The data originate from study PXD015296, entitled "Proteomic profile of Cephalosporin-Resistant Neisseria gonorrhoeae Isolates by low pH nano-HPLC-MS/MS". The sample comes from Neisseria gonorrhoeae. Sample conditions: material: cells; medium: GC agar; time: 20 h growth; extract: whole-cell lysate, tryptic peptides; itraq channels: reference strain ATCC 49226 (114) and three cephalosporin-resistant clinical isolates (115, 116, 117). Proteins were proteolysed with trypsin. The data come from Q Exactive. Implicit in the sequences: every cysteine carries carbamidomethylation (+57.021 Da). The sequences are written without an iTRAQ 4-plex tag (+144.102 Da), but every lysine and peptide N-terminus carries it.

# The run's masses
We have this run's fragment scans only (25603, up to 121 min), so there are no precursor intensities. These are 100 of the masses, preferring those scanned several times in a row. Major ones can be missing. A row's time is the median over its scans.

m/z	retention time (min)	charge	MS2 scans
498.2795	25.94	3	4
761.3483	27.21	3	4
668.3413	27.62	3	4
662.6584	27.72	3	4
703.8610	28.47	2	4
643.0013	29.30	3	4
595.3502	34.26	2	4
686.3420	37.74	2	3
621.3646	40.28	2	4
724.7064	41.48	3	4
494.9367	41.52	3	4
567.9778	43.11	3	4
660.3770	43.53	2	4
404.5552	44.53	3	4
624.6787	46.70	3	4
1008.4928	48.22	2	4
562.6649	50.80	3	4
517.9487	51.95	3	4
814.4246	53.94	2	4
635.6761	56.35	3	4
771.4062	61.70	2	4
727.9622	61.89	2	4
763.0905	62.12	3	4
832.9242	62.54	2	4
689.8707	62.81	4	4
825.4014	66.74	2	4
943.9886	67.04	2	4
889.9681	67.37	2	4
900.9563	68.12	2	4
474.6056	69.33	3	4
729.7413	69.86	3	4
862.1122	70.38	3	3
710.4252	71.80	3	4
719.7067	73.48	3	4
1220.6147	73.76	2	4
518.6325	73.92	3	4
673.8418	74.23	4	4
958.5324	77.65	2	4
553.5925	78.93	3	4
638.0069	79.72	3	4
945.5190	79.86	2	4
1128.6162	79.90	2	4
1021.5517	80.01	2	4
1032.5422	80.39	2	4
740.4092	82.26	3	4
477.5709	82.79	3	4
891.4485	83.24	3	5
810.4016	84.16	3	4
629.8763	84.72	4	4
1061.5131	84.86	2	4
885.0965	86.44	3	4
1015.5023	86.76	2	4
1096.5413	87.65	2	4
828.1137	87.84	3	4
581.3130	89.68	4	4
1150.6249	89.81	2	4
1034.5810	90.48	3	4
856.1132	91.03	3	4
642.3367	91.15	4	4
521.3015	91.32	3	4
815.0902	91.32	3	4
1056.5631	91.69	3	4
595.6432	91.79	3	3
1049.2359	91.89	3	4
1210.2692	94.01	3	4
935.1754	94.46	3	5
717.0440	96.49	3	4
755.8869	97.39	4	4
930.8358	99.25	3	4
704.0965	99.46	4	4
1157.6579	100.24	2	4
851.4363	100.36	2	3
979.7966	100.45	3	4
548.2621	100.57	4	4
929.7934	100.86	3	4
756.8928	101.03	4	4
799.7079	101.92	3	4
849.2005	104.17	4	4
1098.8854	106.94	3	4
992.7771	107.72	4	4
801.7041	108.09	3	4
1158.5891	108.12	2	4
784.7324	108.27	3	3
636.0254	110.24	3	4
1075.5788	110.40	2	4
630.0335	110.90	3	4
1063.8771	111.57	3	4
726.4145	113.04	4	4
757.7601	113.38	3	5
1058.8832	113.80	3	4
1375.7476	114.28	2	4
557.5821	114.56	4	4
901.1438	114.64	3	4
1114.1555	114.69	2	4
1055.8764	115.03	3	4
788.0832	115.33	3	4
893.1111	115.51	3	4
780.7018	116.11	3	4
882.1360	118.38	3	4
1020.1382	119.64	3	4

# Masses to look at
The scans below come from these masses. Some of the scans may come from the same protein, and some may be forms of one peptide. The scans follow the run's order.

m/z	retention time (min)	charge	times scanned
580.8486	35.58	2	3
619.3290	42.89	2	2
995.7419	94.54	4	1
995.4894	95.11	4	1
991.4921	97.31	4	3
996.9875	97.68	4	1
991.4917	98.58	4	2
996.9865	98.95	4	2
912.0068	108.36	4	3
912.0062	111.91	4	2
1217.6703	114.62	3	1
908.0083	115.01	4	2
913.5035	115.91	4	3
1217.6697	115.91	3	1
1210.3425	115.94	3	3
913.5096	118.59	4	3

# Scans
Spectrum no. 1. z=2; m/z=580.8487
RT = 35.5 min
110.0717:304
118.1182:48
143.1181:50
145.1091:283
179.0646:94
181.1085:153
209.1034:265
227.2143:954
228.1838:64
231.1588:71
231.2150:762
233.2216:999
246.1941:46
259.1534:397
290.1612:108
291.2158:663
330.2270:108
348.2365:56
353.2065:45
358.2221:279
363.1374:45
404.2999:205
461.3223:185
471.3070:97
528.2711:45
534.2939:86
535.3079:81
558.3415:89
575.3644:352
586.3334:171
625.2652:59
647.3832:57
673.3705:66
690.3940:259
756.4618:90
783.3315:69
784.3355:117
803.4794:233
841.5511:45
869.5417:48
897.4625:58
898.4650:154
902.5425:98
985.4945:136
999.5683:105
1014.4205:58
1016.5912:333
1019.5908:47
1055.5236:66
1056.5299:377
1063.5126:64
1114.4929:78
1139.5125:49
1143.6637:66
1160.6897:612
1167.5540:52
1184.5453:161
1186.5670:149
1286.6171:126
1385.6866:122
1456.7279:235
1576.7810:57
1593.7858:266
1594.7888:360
Peptide: NVIDNGLK
Reliability: almost certain
Other contenders: none close
Protein: Aspartate-semialdehyde dehydrogenase (asd, A0A6G7AL31)
Fragment annotation: 291.2158 is y1, 404.2999 is y2, 461.3223 is y3, 575.3644 is y4, 690.3940 is y5, 803.4794 is y6, 902.5425 is y7, 259.1534 is b1, 358.2221 is b2, 471.3070 is b3, 586.3334 is b4, 558.3415 is y4-NH3, 673.3705 is y5-NH3, 231.1588 is a1, 330.2270 is a2, 1160.6897 is p, 145.1091 is intact tag

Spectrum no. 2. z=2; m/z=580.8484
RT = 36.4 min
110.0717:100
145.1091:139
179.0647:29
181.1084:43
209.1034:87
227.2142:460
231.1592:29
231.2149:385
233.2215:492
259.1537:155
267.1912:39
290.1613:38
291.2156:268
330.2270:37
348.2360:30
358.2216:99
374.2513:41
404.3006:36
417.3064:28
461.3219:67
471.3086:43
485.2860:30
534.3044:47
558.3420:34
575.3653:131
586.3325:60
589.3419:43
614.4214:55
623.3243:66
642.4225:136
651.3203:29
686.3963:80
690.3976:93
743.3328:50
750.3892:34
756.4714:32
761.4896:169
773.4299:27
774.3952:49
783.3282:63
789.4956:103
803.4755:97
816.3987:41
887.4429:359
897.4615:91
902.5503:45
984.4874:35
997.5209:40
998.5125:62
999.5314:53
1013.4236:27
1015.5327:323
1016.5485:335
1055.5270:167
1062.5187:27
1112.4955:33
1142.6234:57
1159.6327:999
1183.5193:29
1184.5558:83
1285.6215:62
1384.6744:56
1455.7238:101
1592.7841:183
The same precursor as scan 1. Shared peaks include that scan's b4, y1, y2, y3, y4, y5, y6 and y7.
Peptide: NVIDNGLK
Reliability: almost certain
Other contenders: none close
Protein: Aspartate-semialdehyde dehydrogenase (asd, A0A6G7AL31)
Fragment annotation: 291.2156 is y1, 404.3006 is y2, 461.3219 is y3, 575.3653 is y4, 690.3976 is y5, 803.4755 is y6, 902.5503 is y7, 259.1537 is b1, 358.2216 is b2, 471.3086 is b3, 586.3325 is b4, 558.3420 is y4-NH3, 231.1592 is a1, 330.2270 is a2, 145.1091 is intact tag

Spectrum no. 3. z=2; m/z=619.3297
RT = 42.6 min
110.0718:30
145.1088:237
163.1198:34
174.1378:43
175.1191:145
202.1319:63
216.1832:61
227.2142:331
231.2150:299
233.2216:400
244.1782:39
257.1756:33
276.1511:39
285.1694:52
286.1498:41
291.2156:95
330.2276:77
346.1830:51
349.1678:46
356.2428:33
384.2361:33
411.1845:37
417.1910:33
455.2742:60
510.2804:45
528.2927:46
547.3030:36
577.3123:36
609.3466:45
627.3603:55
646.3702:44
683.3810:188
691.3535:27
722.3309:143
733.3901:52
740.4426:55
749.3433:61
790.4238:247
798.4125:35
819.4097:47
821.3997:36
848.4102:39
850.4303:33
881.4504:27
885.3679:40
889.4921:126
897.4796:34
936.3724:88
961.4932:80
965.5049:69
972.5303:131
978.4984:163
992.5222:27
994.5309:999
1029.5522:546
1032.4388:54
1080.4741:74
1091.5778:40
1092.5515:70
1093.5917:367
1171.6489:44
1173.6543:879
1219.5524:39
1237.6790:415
Peptide: GM(+15.99)VGSVLMQR
Reliability: highly likely
Other contenders: none close
Protein: Aspartate-semialdehyde dehydrogenase (asd, A0A6G7AL31)
Fragment annotation: 175.1191 is y1, 547.3030 is y4, 646.3702 is y5, 790.4238 is y7, 889.4921 is y8, 202.1319 is b1, 349.1678 is b2, 691.3535 is b6, 285.1694 is y2-H2O, 286.1498 is y2-NH3, 417.1910 is y3-NH3, 972.5303 is y9-CH4SO, 384.2361 is b3-CH4SO, 528.2927 is b5-CH4SO, 627.3603 is b6-CH4SO, 740.4426 is b7-CH4SO, 174.1378 is a1, 145.1088 is intact tag

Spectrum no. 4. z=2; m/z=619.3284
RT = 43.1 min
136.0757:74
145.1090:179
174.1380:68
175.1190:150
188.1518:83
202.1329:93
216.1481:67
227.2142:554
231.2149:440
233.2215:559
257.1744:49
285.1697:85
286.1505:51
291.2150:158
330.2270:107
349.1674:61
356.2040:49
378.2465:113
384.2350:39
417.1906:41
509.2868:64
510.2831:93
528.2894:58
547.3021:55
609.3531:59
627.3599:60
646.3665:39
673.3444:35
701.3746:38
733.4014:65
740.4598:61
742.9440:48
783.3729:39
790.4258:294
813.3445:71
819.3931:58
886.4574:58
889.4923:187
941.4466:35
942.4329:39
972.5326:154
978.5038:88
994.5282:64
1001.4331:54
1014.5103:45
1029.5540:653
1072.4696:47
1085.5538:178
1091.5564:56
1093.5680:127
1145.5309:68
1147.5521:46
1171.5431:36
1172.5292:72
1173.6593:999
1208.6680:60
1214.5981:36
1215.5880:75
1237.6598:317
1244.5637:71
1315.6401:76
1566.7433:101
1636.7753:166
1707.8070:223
Same precursor as scan 3. The peaks in common include scan 3's b1, b2, y1, y4, y5, y7 and y8.
Peptide: GM(+15.99)VGSVLMQR
Reliability: highly likely
Other contenders: none close
Protein: Aspartate-semialdehyde dehydrogenase (asd, A0A6G7AL31)
Fragment annotation: 175.1190 is y1, 547.3021 is y4, 646.3665 is y5, 733.4014 is y6, 790.4258 is y7, 889.4923 is y8, 202.1329 is b1, 349.1674 is b2, 286.1505 is y2-NH3, 417.1906 is y3-NH3, 972.5326 is y9-CH4SO, 285.1697 is b2-CH4SO, 384.2350 is b3-CH4SO, 528.2894 is b5-CH4SO, 627.3599 is b6-CH4SO, 673.3444 is b6-H2O, 174.1380 is a1, 1237.6598 is p, 145.1090 is intact tag

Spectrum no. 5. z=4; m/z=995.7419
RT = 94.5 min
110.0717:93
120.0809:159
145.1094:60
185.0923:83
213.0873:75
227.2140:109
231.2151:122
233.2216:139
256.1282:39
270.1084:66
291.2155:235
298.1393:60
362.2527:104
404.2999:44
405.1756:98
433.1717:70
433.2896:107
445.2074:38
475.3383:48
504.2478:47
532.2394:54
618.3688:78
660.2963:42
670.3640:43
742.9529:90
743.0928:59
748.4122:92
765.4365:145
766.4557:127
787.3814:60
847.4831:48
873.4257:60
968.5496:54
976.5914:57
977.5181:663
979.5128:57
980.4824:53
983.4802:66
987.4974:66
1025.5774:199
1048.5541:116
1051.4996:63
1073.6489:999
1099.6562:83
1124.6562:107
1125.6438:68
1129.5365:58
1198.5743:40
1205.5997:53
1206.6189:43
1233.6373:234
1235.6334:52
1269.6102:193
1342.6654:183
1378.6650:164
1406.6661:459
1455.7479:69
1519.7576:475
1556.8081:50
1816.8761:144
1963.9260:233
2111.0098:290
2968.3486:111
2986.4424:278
Peptide: M(+15.99)KEENDFAHIPEAFFFTSSNVGGAAPDFGQAAK isolated at M+1
Reliability: highly likely
Other contenders: none close
Protein: Aspartate-semialdehyde dehydrogenase (asd, A0A6G7AL31)
Fragment annotation: 291.2155 is y1, 362.2527 is y2, 433.2896 is y3, 618.3688 is y5, 765.4365 is y6, 977.5181 is y8, 1048.5541 is y9, 1233.6373 is y12, 1051.4996 is b6, 1198.5743 is b7, 1269.6102 is b8, 1406.6661 is b9, 1519.7576 is b10, 873.4257 is b12++, 1816.8761 is b13, 1963.9260 is b14, 2111.0098 is b15, 1129.5365 is b16++, 748.4122 is y6-NH3, 987.4974 is b6-CH4SO, 1205.5997 is b8-CH4SO, 1342.6654 is b9-CH4SO, 1455.7479 is b10-CH4SO, 1378.6650 is a9, 185.0923 is int. PD-CO, 213.0873 is int. PD, 298.1393 is int. PEA, 445.2074 is int. PEAF, 110.0717 is imm(H), 120.0809 is imm(F), 145.1094 is intact tag

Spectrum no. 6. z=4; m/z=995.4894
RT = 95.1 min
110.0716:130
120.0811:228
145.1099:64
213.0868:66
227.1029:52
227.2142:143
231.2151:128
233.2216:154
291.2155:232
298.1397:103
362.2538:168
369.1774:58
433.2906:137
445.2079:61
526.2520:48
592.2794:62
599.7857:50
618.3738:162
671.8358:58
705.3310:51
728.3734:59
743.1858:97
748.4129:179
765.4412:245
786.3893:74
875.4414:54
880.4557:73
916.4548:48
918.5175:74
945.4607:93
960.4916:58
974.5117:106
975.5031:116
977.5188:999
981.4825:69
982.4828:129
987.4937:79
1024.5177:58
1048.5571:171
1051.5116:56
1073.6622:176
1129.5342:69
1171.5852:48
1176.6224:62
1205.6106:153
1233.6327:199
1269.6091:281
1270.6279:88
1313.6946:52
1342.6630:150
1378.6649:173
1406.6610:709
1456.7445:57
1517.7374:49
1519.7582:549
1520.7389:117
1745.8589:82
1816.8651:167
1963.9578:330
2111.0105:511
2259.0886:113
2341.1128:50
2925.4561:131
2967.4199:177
Peptide: M(+15.99)KEENDFAHIPEAFFFTSSNVGGAAPDFGQAAK
Reliability: almost certain
Other contenders: none close
Protein: Aspartate-semialdehyde dehydrogenase (asd, A0A6G7AL31)
Fragment annotation: 291.2155 is y1, 362.2538 is y2, 433.2906 is y3, 618.3738 is y5, 765.4412 is y6, 880.4557 is y7, 977.5188 is y8, 1048.5571 is y9, 1176.6224 is y11, 1233.6327 is y12, 1051.5116 is b6, 526.2520 is b6++, 599.7857 is b7++, 1269.6091 is b8, 1406.6610 is b9, 1519.7582 is b10, 1745.8589 is b12, 1816.8651 is b13, 1963.9578 is b14, 982.4828 is b14++, 2111.0105 is b15, 1129.5342 is b16++, 748.4129 is y6-NH3, 960.4916 is y8-NH3, 1205.6106 is b8-CH4SO, 1342.6630 is b9-CH4SO, 2341.1128 is b17-H2O, 1378.6649 is a9, 213.0868 is int. PD, 227.1029 is int. PE, 298.1397 is int. PEA, 445.2079 is int. PEAF, 592.2794 is int. PEAFF, 110.0716 is imm(H), 120.0811 is imm(F), 145.1099 is intact tag

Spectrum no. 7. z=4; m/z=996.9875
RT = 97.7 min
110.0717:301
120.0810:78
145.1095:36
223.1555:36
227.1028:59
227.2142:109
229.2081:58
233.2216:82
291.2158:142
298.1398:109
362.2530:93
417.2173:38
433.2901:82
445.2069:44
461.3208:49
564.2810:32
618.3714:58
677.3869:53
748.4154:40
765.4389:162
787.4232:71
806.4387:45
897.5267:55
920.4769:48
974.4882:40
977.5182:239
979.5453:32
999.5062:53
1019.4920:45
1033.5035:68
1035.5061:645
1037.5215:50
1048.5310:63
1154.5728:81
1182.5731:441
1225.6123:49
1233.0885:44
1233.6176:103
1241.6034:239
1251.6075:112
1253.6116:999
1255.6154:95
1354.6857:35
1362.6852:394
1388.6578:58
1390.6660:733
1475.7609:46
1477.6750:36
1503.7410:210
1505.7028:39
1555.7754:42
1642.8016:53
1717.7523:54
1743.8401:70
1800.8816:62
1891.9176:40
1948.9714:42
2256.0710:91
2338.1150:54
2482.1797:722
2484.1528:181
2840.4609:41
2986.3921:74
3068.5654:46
Relative to scan 6, this peptide measures about 5.99 Da heavier. Recurring here: that scan's y1, y2, y3, y5 and y6.
Peptide: MKEENDFAHIPEAFFFTSSNVGGAAPDFGQAAK and a sodium ion in place of a proton (+21.982 Da), position not fixed by the fragments
Reliability: highly likely
Other contenders: none close
Protein: Aspartate-semialdehyde dehydrogenase (asd, A0A6G7AL31)
Fragment annotation: 291.2158 is y1, 362.2530 is y2, 433.2901 is y3, 618.3714 is y5, 765.4389 is y6, 999.5062 is y8, 1255.6154 is y12, 1354.6857 is y13, 1555.7754 is y15, 1642.8016 is y16, 1743.8401 is y17, 1019.4920 is y19++, 2256.0710 is y21, 2482.1797 is y23, 1241.6034 is y23++, 677.3869 is b3, 806.4387 is b4, 920.4769 is b5, 1035.5061 is b6, 1182.5731 is b7, 1253.6116 is b8, 1390.6660 is b9, 1503.7410 is b10, 1800.8816 is b13, 974.4882 is b14++, 748.4154 is y6-NH3, 1233.0885 is y23-NH3++, 1154.5728 is a7, 1225.6123 is a8, 1475.7609 is a10, 227.1028 is int. PE, 298.1398 is int. PEA, 445.2069 is int. PEAF, 110.0717 is imm(H), 120.0810 is imm(F), 145.1095 is intact tag

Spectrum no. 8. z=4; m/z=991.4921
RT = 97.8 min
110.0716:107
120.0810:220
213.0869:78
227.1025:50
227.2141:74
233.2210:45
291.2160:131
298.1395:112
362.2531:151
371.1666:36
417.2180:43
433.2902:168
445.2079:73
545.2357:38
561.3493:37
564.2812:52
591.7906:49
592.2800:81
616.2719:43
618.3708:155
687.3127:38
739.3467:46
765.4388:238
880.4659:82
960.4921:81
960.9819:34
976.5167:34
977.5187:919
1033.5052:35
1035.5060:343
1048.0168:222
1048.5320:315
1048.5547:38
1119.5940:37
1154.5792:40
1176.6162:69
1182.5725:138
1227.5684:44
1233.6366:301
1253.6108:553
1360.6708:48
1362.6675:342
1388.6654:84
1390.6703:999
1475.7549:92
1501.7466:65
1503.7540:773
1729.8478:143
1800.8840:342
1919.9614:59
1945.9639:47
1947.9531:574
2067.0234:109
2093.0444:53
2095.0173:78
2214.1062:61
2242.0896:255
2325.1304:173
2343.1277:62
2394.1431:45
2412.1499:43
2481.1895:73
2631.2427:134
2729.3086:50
Relative to scan 6, the neutral mass is about 15.99 Da lighter. The peaks in common include that scan's y3, y5, y6, y7, y8, y9, y11 and y12. Moved by the same mass, divided by the ion's charge: that scan's b6 to 1035.5060, b7++ to 591.7906, b8 to 1253.6108, b9 to 1390.6703, b10 to 1503.7540.
Peptide: MKEENDFAHIPEAFFFTSSNVGGAAPDFGQAAK
Reliability: almost certain
Other contenders: none close
Protein: Aspartate-semialdehyde dehydrogenase (asd, A0A6G7AL31)
Fragment annotation: 291.2160 is y1, 362.2531 is y2, 433.2902 is y3, 561.3493 is y4, 618.3708 is y5, 765.4388 is y6, 880.4659 is y7, 977.5187 is y8, 1048.5547 is y9, 1119.5940 is y10, 1176.6162 is y11, 1233.6366 is y12, 1035.5060 is b6, 1182.5725 is b7, 591.7906 is b7++, 1253.6108 is b8, 1390.6703 is b9, 1503.7540 is b10, 1729.8478 is b12, 1800.8840 is b13, 1947.9531 is b14, 2095.0173 is b15, 1048.0168 is b15++, 2242.0896 is b16, 2343.1277 is b17, 2631.2427 is b20, 960.4921 is y8-NH3, 2325.1304 is b17-H2O, 2412.1499 is b18-H2O, 1154.5792 is a7, 1362.6675 is a9, 1475.7549 is a10, 1919.9614 is a14, 2067.0234 is a15, 2214.1062 is a16, 213.0869 is int. PD, 227.1025 is int. PE, 298.1395 is int. PEA, 445.2079 is int. PEAF, 545.2357 is int. PDFGQ, 592.2800 is int. PEAFF, 616.2719 is int. PDFGQA, 739.3467 is int. PEAFFF, 110.0716 is imm(H), 120.0810 is imm(F)

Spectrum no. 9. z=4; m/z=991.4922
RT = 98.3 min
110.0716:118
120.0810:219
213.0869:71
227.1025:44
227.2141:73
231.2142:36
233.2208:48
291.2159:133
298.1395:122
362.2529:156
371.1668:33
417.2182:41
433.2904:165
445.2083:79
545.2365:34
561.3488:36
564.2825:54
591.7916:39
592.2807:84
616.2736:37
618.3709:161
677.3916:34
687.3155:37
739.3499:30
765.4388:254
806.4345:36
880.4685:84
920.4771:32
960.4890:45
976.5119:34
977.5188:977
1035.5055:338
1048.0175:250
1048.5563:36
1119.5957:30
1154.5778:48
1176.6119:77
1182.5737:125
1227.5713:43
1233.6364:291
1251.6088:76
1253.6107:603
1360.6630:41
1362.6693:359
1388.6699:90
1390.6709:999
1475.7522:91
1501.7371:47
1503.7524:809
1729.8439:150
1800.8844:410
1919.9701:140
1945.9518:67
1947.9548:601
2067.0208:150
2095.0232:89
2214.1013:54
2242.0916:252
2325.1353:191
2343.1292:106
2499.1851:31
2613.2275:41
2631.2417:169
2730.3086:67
The same precursor as scan 8. Shared peaks include that scan's y5, y6, y7, y8, y9, y10, y11 and y12.
Peptide: MKEENDFAHIPEAFFFTSSNVGGAAPDFGQAAK
Reliability: almost certain
Other contenders: none close
Protein: Aspartate-semialdehyde dehydrogenase (asd, A0A6G7AL31)
Fragment annotation: 291.2159 is y1, 362.2529 is y2, 433.2904 is y3, 561.3488 is y4, 618.3709 is y5, 765.4388 is y6, 880.4685 is y7, 977.5188 is y8, 1048.5563 is y9, 1119.5957 is y10, 1176.6119 is y11, 1233.6364 is y12, 677.3916 is b3, 806.4345 is b4, 920.4771 is b5, 1035.5055 is b6, 1182.5737 is b7, 591.7916 is b7++, 1253.6107 is b8, 1390.6709 is b9, 1503.7524 is b10, 1729.8439 is b12, 1800.8844 is b13, 1947.9548 is b14, 2095.0232 is b15, 1048.0175 is b15++, 2242.0916 is b16, 2343.1292 is b17, 2631.2417 is b20, 2730.3086 is b21, 960.4890 is y8-NH3, 2325.1353 is b17-H2O, 2499.1851 is b19-H2O, 2613.2275 is b20-H2O, 1154.5778 is a7, 1362.6693 is a9, 1475.7522 is a10, 1919.9701 is a14, 2067.0208 is a15, 2214.1013 is a16, 213.0869 is int. PD, 227.1025 is int. PE, 298.1395 is int. PEA, 445.2083 is int. PEAF, 545.2365 is int. PDFGQ, 592.2807 is int. PEAFF, 616.2736 is int. PDFGQA, 739.3499 is int. PEAFFF, 110.0716 is imm(H), 120.0810 is imm(F)

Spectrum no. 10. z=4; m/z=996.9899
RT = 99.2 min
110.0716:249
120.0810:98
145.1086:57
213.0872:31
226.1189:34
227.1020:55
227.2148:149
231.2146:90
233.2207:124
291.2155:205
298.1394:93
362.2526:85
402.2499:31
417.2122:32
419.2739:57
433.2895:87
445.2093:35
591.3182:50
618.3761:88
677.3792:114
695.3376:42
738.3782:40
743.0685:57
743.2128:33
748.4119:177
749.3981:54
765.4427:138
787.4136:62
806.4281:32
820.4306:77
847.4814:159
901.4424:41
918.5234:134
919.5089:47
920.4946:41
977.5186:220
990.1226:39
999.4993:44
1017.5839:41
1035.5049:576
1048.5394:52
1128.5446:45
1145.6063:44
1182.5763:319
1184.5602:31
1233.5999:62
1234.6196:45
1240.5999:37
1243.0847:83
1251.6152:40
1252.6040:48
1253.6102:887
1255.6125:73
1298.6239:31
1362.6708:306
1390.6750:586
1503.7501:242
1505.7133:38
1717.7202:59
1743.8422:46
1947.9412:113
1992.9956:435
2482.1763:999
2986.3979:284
Same precursor as scan 7, but 2 min later. Shared peaks include that scan's y2, y3, y5, y6, y8, y12, y17 and y23.
Peptide: MKEENDFAHIPEAFFFTSSNVGGAAPDFGQAAK plus a sodium ion in place of a proton (+21.982 Da), site not determined
Reliability: highly likely
Other contenders: none close
Protein: Aspartate-semialdehyde dehydrogenase (asd, A0A6G7AL31)
Fragment annotation: 291.2155 is y1, 362.2526 is y2, 433.2895 is y3, 618.3761 is y5, 765.4427 is y6, 999.4993 is y8, 1255.6125 is y12, 1743.8422 is y17, 1128.5446 is y21++, 2482.1763 is y23, 806.4281 is b4, 1035.5049 is b6, 1182.5763 is b7, 1253.6102 is b8, 1390.6750 is b9, 1503.7501 is b10, 1947.9412 is b14, 2986.3979 is b25, 748.4119 is y6-NH3, 1184.5602 is y22-NH3++, 1362.6708 is a9, 227.1020 is int. PE, 298.1394 is int. PEA, 402.2499 is int. KE, 445.2093 is int. PEAF, 110.0716 is imm(H), 120.0810 is imm(F), 145.1086 is intact tag

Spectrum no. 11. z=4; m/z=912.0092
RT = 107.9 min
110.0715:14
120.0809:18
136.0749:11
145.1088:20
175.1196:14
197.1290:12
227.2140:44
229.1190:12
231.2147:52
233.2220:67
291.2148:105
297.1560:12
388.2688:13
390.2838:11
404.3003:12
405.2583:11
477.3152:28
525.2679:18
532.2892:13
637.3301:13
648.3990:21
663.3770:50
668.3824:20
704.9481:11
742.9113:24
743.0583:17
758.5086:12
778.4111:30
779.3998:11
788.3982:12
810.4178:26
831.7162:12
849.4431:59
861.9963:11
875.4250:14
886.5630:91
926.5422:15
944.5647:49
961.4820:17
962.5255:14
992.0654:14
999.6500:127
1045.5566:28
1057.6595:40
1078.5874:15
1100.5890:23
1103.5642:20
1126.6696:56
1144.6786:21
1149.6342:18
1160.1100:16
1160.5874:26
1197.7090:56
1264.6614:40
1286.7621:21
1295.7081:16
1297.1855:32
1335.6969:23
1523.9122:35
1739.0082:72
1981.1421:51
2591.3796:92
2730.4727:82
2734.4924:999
Peptide: LKVEQIPAQLDSQIELTEVLM(+15.99)IADGESVK
Reliability: almost certain
Other contenders: none close
Protein: Large ribosomal subunit protein bL21 (rplU, Q5F686)
Fragment annotation: 291.2148 is y1, 390.2838 is y2, 477.3152 is y3, 663.3770 is y5, 778.4111 is y6, 849.4431 is y7, 962.5255 is y8, 758.5086 is b4, 886.5630 is b5, 999.6500 is b6, 648.3990 is b9++, 704.9481 is b10++, 1523.9122 is b11, 1739.0082 is b13, 926.5422 is b14++, 1981.1421 is b15, 297.1560 is int. PAQ, 525.2679 is int. PAQLD, 145.1088 is intact tag

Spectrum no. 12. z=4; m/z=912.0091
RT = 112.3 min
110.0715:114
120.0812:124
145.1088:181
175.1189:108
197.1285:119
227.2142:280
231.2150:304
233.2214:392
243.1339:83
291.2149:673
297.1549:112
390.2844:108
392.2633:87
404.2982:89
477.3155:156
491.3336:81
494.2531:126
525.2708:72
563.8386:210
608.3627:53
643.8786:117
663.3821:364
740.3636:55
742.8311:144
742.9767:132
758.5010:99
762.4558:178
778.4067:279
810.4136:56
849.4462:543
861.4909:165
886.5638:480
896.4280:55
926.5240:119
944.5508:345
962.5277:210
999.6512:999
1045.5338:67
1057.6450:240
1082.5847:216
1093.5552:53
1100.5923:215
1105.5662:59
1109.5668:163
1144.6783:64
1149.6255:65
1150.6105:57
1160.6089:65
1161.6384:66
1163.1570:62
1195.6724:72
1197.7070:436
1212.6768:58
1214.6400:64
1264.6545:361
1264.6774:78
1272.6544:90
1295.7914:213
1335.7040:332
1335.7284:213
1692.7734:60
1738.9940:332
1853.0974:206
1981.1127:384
Same precursor as scan 11, but 4 min later. Recurring here: that scan's b15, y1, y2, y3, y5, y6, y7 and y8.
Peptide: LKVEQIPAQLDSQIELTEVLM(+15.99)IADGESVK
Reliability: almost certain
Other contenders: none close
Protein: Large ribosomal subunit protein bL21 (rplU, Q5F686)
Fragment annotation: 291.2149 is y1, 390.2844 is y2, 477.3155 is y3, 663.3821 is y5, 778.4067 is y6, 849.4462 is y7, 962.5277 is y8, 1109.5668 is y9, 758.5010 is b4, 886.5638 is b5, 999.6512 is b6, 1295.7914 is b9, 762.4558 is b11++, 1738.9940 is b13, 1981.1127 is b15, 861.4909 is b13-NH3++, 243.1339 is int. IE, 297.1549 is int. PAQ, 525.2708 is int. PAQLD, 145.1088 is intact tag

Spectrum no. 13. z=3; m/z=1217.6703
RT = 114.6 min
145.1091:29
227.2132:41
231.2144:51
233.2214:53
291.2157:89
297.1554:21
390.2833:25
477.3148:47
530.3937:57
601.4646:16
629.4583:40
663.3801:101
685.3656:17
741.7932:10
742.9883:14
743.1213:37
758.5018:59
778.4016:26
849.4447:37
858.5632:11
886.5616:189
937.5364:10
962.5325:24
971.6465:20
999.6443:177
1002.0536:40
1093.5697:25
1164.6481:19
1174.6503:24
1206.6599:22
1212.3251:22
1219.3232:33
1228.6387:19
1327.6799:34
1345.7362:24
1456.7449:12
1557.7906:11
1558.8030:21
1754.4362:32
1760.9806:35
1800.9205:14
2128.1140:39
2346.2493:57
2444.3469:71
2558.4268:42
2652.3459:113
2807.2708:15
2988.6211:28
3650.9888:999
Relative to scan 11, this peptide measures about 5.98 Da heavier. The peaks in common include that scan's b6, y1, y2, y3, y5, y6, y7 and y8.
Peptide: LKVEQIPAQLDSQIELTEVLMIADGESVK with a sodium ion in place of a proton (+21.982 Da) (unlocalised)
Reliability: highly likely
Other contenders: none close
Protein: Large ribosomal subunit protein bL21 (rplU, Q5F686)
Fragment annotation: 291.2157 is y1, 390.2833 is y2, 477.3148 is y3, 663.3801 is y5, 778.4016 is y6, 849.4447 is y7, 962.5325 is y8, 1093.5697 is y9, 1206.6599 is y10, 1456.7449 is y12, 1557.7906 is y13, 2128.1140 is y18, 2652.3459 is y23, 530.3937 is b2, 629.4583 is b3, 758.5018 is b4, 886.5616 is b5, 999.6443 is b6, 2558.4268 is b20, 2988.6211 is b24, 1164.6481 is b18-H2O++, 601.4646 is a3, 858.5632 is a5, 971.6465 is a6, 3650.9888 is p, 297.1554 is int. PAQ, 145.1091 is intact tag, 1558.8030 is y13 13C

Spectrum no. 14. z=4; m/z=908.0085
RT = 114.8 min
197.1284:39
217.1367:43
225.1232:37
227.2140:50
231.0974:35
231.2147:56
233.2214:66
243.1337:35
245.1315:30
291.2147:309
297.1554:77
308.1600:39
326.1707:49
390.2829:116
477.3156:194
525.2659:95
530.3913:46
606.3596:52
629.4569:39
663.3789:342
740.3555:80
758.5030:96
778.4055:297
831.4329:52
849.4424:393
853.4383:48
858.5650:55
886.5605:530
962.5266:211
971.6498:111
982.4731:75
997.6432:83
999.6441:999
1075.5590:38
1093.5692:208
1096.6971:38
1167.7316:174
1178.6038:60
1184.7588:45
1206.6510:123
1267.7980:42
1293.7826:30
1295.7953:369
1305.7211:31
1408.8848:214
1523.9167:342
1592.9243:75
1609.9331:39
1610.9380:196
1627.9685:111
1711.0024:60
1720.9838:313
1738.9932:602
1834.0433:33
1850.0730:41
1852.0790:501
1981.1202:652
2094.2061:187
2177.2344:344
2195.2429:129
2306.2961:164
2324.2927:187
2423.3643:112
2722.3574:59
Relative to scan 12, this peptide measures about 16.00 Da lighter. Shared peaks include scan 12's b15, y1, y2, y3, y5, y6, y7 and y8. Shifted by that mass: scan 12's y9 to 1093.5692.
Peptide: LKVEQIPAQLDSQIELTEVLMIADGESVK
Reliability: almost certain
Other contenders: none close
Protein: Large ribosomal subunit protein bL21 (rplU, Q5F686)
Fragment annotation: 291.2147 is y1, 390.2829 is y2, 477.3156 is y3, 606.3596 is y4, 663.3789 is y5, 778.4055 is y6, 849.4424 is y7, 962.5266 is y8, 1093.5692 is y9, 1206.6510 is y10, 1305.7211 is y11, 530.3913 is b2, 629.4569 is b3, 758.5030 is b4, 886.5605 is b5, 999.6441 is b6, 1096.6971 is b7, 1167.7316 is b8, 1295.7953 is b9, 1408.8848 is b10, 1523.9167 is b11, 1610.9380 is b12, 1738.9932 is b13, 1852.0790 is b14, 1981.1202 is b15, 2094.2061 is b16, 2195.2429 is b17, 2324.2927 is b18, 2423.3643 is b19, 831.4329 is y7-H2O, 1075.5590 is y9-H2O, 1592.9243 is b12-H2O, 1720.9838 is b13-H2O, 2177.2344 is b17-H2O, 2306.2961 is b18-H2O, 858.5650 is a5, 971.6498 is a6, 1267.7980 is a9, 1711.0024 is a13, 217.1367 is int. LM-CO, 225.1232 is int. IE-H2O, 231.0974 is int. TE, 243.1337 is int. IE, 245.1315 is int. LM, 297.1554 is int. PAQ, 525.2659 is int. PAQLD

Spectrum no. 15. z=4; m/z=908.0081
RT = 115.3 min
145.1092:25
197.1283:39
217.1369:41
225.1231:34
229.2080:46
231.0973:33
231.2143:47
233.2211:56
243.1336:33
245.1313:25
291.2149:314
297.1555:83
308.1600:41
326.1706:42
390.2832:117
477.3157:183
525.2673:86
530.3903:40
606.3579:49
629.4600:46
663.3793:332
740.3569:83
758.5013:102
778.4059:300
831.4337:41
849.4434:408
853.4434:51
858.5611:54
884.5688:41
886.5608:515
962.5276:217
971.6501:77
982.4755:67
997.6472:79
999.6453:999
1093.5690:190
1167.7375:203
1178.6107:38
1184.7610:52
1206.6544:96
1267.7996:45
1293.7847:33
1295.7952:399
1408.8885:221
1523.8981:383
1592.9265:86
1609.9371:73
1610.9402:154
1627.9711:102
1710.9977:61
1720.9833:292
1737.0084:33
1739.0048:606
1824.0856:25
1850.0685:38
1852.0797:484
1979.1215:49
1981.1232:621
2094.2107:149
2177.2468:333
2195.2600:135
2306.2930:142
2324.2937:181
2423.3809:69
Same precursor as scan 14. Recurring here: that scan's y3, y4, y5, y6, y7, y8, y9 and y10.
Peptide: LKVEQIPAQLDSQIELTEVLMIADGESVK
Reliability: almost certain
Other contenders: none close
Protein: Large ribosomal subunit protein bL21 (rplU, Q5F686)
Fragment annotation: 291.2149 is y1, 390.2832 is y2, 477.3157 is y3, 606.3579 is y4, 663.3793 is y5, 778.4059 is y6, 849.4434 is y7, 962.5276 is y8, 1093.5690 is y9, 1206.6544 is y10, 530.3903 is b2, 629.4600 is b3, 758.5013 is b4, 886.5608 is b5, 999.6453 is b6, 1167.7375 is b8, 1295.7952 is b9, 1408.8885 is b10, 1523.8981 is b11, 1610.9402 is b12, 1739.0048 is b13, 1852.0797 is b14, 1981.1232 is b15, 2094.2107 is b16, 2195.2600 is b17, 2324.2937 is b18, 2423.3809 is b19, 831.4337 is y7-H2O, 1592.9265 is b12-H2O, 1720.9833 is b13-H2O, 2177.2468 is b17-H2O, 2306.2930 is b18-H2O, 858.5611 is a5, 971.6501 is a6, 1267.7996 is a9, 1710.9977 is a13, 1824.0856 is a14, 217.1369 is int. LM-CO, 225.1231 is int. IE-H2O, 231.0973 is int. TE, 243.1336 is int. IE, 245.1313 is int. LM, 297.1555 is int. PAQ, 525.2673 is int. PAQLD, 145.1092 is intact tag

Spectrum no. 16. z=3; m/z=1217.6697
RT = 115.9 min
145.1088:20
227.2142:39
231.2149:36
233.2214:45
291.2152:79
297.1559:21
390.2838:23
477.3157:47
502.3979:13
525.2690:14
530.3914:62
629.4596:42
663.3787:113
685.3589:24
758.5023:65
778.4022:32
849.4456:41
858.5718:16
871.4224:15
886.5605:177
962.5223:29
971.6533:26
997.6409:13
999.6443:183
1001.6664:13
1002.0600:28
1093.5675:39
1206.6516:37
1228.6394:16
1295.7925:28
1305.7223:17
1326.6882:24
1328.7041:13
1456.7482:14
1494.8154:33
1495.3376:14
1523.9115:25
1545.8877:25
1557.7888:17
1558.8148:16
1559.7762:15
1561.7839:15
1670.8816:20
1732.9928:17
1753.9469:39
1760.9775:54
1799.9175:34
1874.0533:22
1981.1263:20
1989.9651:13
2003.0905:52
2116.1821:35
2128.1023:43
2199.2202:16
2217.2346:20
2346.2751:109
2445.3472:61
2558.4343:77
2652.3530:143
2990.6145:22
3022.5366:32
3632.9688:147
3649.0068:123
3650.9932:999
The same precursor as scan 13. A modification may sit on another residue here, which would move the fragments between the two sites. The peaks in common include scan 13's y5, y6, y7, y8, y9, y10, y18 and y23.
Peptide: LKVEQIPAQLDSQIELTEVLMIADGESVK with a sodium ion in place of a proton (+21.982 Da); the site is not settled
Reliability: highly likely
Other contenders: none close
Protein: Large ribosomal subunit protein bL21 (rplU, Q5F686)
Fragment annotation: 291.2152 is y1, 390.2838 is y2, 477.3157 is y3, 663.3787 is y5, 778.4022 is y6, 849.4456 is y7, 962.5223 is y8, 1093.5675 is y9, 1206.6516 is y10, 1305.7223 is y11, 1799.9175 is y15, 2128.1023 is y18, 2652.3530 is y23, 1326.6882 is y23++, 3022.5366 is y26, 530.3914 is b2, 629.4596 is b3, 758.5023 is b4, 886.5605 is b5, 999.6443 is b6, 1295.7925 is b9, 1523.9115 is b11, 2003.0905 is b15, 1002.0600 is b15++, 2116.1821 is b16, 2217.2346 is b17, 2346.2751 is b18, 2445.3472 is b19, 2558.4343 is b20, 1494.8154 is b24++, 2199.2202 is b17-H2O, 502.3979 is a2, 971.6533 is a6, 3650.9932 is p, 297.1559 is int. PAQ, 525.2690 is int. PAQLD, 145.1088 is intact tag

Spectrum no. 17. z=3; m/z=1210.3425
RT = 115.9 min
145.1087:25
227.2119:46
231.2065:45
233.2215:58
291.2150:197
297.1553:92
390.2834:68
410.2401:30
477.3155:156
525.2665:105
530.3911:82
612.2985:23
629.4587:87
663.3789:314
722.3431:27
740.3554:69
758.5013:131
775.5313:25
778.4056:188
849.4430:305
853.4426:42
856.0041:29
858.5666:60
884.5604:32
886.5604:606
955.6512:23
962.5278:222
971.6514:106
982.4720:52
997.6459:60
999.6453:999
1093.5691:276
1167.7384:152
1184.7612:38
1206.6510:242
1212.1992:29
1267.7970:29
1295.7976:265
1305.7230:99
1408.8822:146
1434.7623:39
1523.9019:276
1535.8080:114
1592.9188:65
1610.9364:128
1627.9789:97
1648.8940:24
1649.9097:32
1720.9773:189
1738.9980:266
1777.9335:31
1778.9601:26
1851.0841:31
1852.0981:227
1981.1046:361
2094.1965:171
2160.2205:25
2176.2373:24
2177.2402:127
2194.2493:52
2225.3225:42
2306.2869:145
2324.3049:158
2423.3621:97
The same neutral mass as scan 14, at another charge. The peaks in common include scan 14's y3, y5, y6, y7, y8, y9, y10 and y11.
Peptide: LKVEQIPAQLDSQIELTEVLMIADGESVK
Reliability: almost certain
Other contenders: none close
Protein: Large ribosomal subunit protein bL21 (rplU, Q5F686)
Fragment annotation: 291.2150 is y1, 390.2834 is y2, 477.3155 is y3, 663.3789 is y5, 778.4056 is y6, 849.4430 is y7, 962.5278 is y8, 1093.5691 is y9, 1206.6510 is y10, 1305.7230 is y11, 1434.7623 is y12, 1535.8080 is y13, 1648.8940 is y14, 1777.9335 is y15, 530.3911 is b2, 629.4587 is b3, 758.5013 is b4, 886.5604 is b5, 999.6453 is b6, 1167.7384 is b8, 1295.7976 is b9, 1408.8822 is b10, 1523.9019 is b11, 1610.9364 is b12, 1738.9980 is b13, 1981.1046 is b15, 2094.1965 is b16, 2324.3049 is b18, 2423.3621 is b19, 1592.9188 is b12-H2O, 1720.9773 is b13-H2O, 2177.2402 is b17-H2O, 2306.2869 is b18-H2O, 858.5666 is a5, 971.6514 is a6, 1267.7970 is a9, 297.1553 is int. PAQ, 410.2401 is int. QIPA, 525.2665 is int. PAQLD, 612.2985 is int. PAQLDS, 145.1087 is intact tag, 1649.9097 is y14 13C

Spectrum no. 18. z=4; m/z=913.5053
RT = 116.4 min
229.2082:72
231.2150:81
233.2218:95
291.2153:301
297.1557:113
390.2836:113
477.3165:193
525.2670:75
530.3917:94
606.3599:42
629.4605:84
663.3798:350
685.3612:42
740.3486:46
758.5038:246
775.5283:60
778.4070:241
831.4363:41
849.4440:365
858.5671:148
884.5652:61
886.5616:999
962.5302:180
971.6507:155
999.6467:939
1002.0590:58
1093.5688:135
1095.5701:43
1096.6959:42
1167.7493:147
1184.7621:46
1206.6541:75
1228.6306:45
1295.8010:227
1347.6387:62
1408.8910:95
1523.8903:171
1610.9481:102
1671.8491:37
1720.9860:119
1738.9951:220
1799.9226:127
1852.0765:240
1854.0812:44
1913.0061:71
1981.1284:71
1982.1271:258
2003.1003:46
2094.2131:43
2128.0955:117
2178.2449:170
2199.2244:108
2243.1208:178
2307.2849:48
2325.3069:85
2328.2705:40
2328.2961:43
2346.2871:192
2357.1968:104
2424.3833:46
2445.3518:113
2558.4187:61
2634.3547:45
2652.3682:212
Same neutral mass as scan 13, in a different charge state, but 2 min later. The peaks in common include that scan's y5, y6, y7, y8, y9, y10, y18 and y23.
Peptide: LKVEQIPAQLDSQIELTEVLMIADGESVK + a sodium ion in place of a proton (+21.982 Da) (site open)
Reliability: highly likely
Other contenders: none close
Protein: Large ribosomal subunit protein bL21 (rplU, Q5F686)
Fragment annotation: 291.2153 is y1, 390.2836 is y2, 477.3165 is y3, 606.3599 is y4, 663.3798 is y5, 778.4070 is y6, 849.4440 is y7, 962.5302 is y8, 1093.5688 is y9, 1206.6541 is y10, 1799.9226 is y15, 1913.0061 is y16, 2128.0955 is y18, 2243.1208 is y19, 2652.3682 is y23, 530.3917 is b2, 629.4605 is b3, 758.5038 is b4, 886.5616 is b5, 999.6467 is b6, 1096.6959 is b7, 1295.8010 is b9, 1408.8910 is b10, 1610.9481 is b12, 1738.9951 is b13, 1852.0765 is b14, 1981.1284 is b15, 2094.2131 is b16, 2346.2871 is b18, 2445.3518 is b19, 2558.4187 is b20, 831.4363 is y7-H2O, 2634.3547 is y23-H2O, 1720.9860 is b13-H2O, 2178.2449 is b17-NH3, 2328.2705 is b18-H2O, 858.5671 is a5, 971.6507 is a6, 297.1557 is int. PAQ, 525.2670 is int. PAQLD

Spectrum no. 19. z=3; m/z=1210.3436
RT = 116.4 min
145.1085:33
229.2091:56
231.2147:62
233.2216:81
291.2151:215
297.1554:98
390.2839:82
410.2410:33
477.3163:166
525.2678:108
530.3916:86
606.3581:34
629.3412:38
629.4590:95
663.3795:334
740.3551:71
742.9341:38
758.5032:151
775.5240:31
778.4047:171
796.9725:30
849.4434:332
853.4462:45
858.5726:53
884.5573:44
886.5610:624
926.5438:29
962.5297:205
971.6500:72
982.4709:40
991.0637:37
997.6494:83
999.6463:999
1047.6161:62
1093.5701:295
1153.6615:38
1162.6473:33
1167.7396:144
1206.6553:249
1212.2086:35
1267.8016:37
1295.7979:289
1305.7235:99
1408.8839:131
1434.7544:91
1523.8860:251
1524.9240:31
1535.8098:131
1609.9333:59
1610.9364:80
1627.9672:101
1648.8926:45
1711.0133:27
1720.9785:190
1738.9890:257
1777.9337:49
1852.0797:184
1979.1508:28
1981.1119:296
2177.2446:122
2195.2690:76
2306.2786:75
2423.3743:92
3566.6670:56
The same precursor as scan 17. The peaks in common include that scan's y8, y9, y10, y11, y12, y13, y14 and y15.
Peptide: LKVEQIPAQLDSQIELTEVLMIADGESVK
Reliability: almost certain
Other contenders: none close
Protein: Large ribosomal subunit protein bL21 (rplU, Q5F686)
Fragment annotation: 291.2151 is y1, 390.2839 is y2, 477.3163 is y3, 606.3581 is y4, 663.3795 is y5, 778.4047 is y6, 849.4434 is y7, 962.5297 is y8, 1093.5701 is y9, 1206.6553 is y10, 1305.7235 is y11, 1434.7544 is y12, 1535.8098 is y13, 1648.8926 is y14, 1777.9337 is y15, 530.3916 is b2, 629.4590 is b3, 758.5032 is b4, 886.5610 is b5, 999.6463 is b6, 1167.7396 is b8, 1295.7979 is b9, 1408.8839 is b10, 1610.9364 is b12, 1738.9890 is b13, 1852.0797 is b14, 926.5438 is b14++, 1981.1119 is b15, 991.0637 is b15++, 1047.6161 is b16++, 2195.2690 is b17, 1162.6473 is b18++, 2423.3743 is b19, 796.9725 is b12-H2O++, 1720.9785 is b13-H2O, 2177.2446 is b17-H2O, 2306.2786 is b18-H2O, 971.6500 is a6, 1267.8016 is a9, 297.1554 is int. PAQ, 410.2410 is int. QIPA, 525.2678 is int. PAQLD, 145.1085 is intact tag

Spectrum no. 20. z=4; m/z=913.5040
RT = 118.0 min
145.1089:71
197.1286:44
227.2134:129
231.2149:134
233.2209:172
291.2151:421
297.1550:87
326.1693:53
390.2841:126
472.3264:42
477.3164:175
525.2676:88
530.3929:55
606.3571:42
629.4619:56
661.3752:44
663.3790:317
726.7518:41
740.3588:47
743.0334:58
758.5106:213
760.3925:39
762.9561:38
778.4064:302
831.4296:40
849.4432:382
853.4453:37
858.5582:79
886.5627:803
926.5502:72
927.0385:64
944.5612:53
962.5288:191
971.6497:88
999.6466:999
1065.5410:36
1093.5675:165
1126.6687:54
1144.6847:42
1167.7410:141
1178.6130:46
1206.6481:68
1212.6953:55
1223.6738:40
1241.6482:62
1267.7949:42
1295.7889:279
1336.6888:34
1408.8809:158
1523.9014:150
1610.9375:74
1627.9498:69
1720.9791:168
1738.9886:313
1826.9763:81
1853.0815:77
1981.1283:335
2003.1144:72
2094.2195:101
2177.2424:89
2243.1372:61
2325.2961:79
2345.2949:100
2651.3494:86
The same neutral mass as scan 16, at another charge, but 2 min later. A modification may sit on another residue here, which would move the fragments between the two sites. The peaks in common include scan 16's y2, y3, y5, y6, y7, y8, y9 and y10.
Peptide: LKVEQIPAQLDSQIELTEVLMIADGESVK with a sodium ion in place of a proton (+21.982 Da) (unlocalised)
Reliability: highly likely
Other contenders: none close
Protein: Large ribosomal subunit protein bL21 (rplU, Q5F686)
Fragment annotation: 291.2151 is y1, 390.2841 is y2, 477.3164 is y3, 606.3571 is y4, 663.3790 is y5, 778.4064 is y6, 849.4432 is y7, 962.5288 is y8, 1093.5675 is y9, 1206.6481 is y10, 2243.1372 is y19, 1178.6130 is y20++, 530.3929 is b2, 629.4619 is b3, 758.5106 is b4, 886.5627 is b5, 999.6466 is b6, 1167.7410 is b8, 1295.7889 is b9, 1408.8809 is b10, 1523.9014 is b11, 1610.9375 is b12, 1738.9886 is b13, 926.5502 is b14++, 1981.1283 is b15, 2094.2195 is b16, 760.3925 is y6-H2O, 831.4296 is y7-H2O, 1720.9791 is b13-H2O, 2177.2424 is b17-H2O, 971.6497 is a6, 1267.7949 is a9, 297.1550 is int. PAQ, 525.2676 is int. PAQLD, 145.1089 is intact tag

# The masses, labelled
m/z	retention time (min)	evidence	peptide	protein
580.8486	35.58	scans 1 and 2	NVIDNGLK	asd
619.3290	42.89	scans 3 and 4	GM(+15.99)VGSVLMQR	asd
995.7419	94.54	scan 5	M(+15.99)KEENDFAHIPEAFFFTSSNVGGAAPDFGQAAK isolated at M+1	asd
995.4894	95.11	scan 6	M(+15.99)KEENDFAHIPEAFFFTSSNVGGAAPDFGQAAK	asd
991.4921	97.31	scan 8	MKEENDFAHIPEAFFFTSSNVGGAAPDFGQAAK	asd
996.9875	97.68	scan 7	MKEENDFAHIPEAFFFTSSNVGGAAPDFGQAAK plus a sodium ion in place of a proton (+21.982 Da), site not determined	asd
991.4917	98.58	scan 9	MKEENDFAHIPEAFFFTSSNVGGAAPDFGQAAK	asd
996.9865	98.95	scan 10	MKEENDFAHIPEAFFFTSSNVGGAAPDFGQAAK with a sodium ion in place of a proton (+21.982 Da) (unlocalised)	asd
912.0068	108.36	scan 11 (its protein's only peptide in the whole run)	LKVEQIPAQLDSQIELTEVLM(+15.99)IADGESVK	rplU (rests on one peptide)
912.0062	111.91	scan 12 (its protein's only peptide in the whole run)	LKVEQIPAQLDSQIELTEVLM(+15.99)IADGESVK	rplU (rests on one peptide)
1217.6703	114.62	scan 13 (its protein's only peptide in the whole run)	LKVEQIPAQLDSQIELTEVLMIADGESVK and a sodium ion in place of a proton (+21.982 Da), position not fixed by the fragments	rplU (rests on one peptide)
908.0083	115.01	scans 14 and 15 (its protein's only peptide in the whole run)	LKVEQIPAQLDSQIELTEVLMIADGESVK	rplU (rests on one peptide)
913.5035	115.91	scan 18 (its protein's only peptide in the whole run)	LKVEQIPAQLDSQIELTEVLMIADGESVK plus a sodium ion in place of a proton (+21.982 Da), site not determined	rplU (rests on one peptide)
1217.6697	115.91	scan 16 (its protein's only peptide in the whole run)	LKVEQIPAQLDSQIELTEVLMIADGESVK plus a sodium ion in place of a proton (+21.982 Da), site not determined	rplU (rests on one peptide)
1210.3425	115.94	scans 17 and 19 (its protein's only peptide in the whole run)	LKVEQIPAQLDSQIELTEVLMIADGESVK	rplU (rests on one peptide)
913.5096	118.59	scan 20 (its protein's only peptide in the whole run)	LKVEQIPAQLDSQIELTEVLMIADGESVK with a sodium ion in place of a proton (+21.982 Da); the site is not settled	rplU (rests on one peptide)

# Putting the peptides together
- Scans 1, 2, 3, 4, 5, 6, 7, 8, 9 and 10: 3 peptides of Aspartate-semialdehyde dehydrogenase (asd, A0A6G7AL31). These scans cover residues 10-52 and 117-124 of its 371 residues.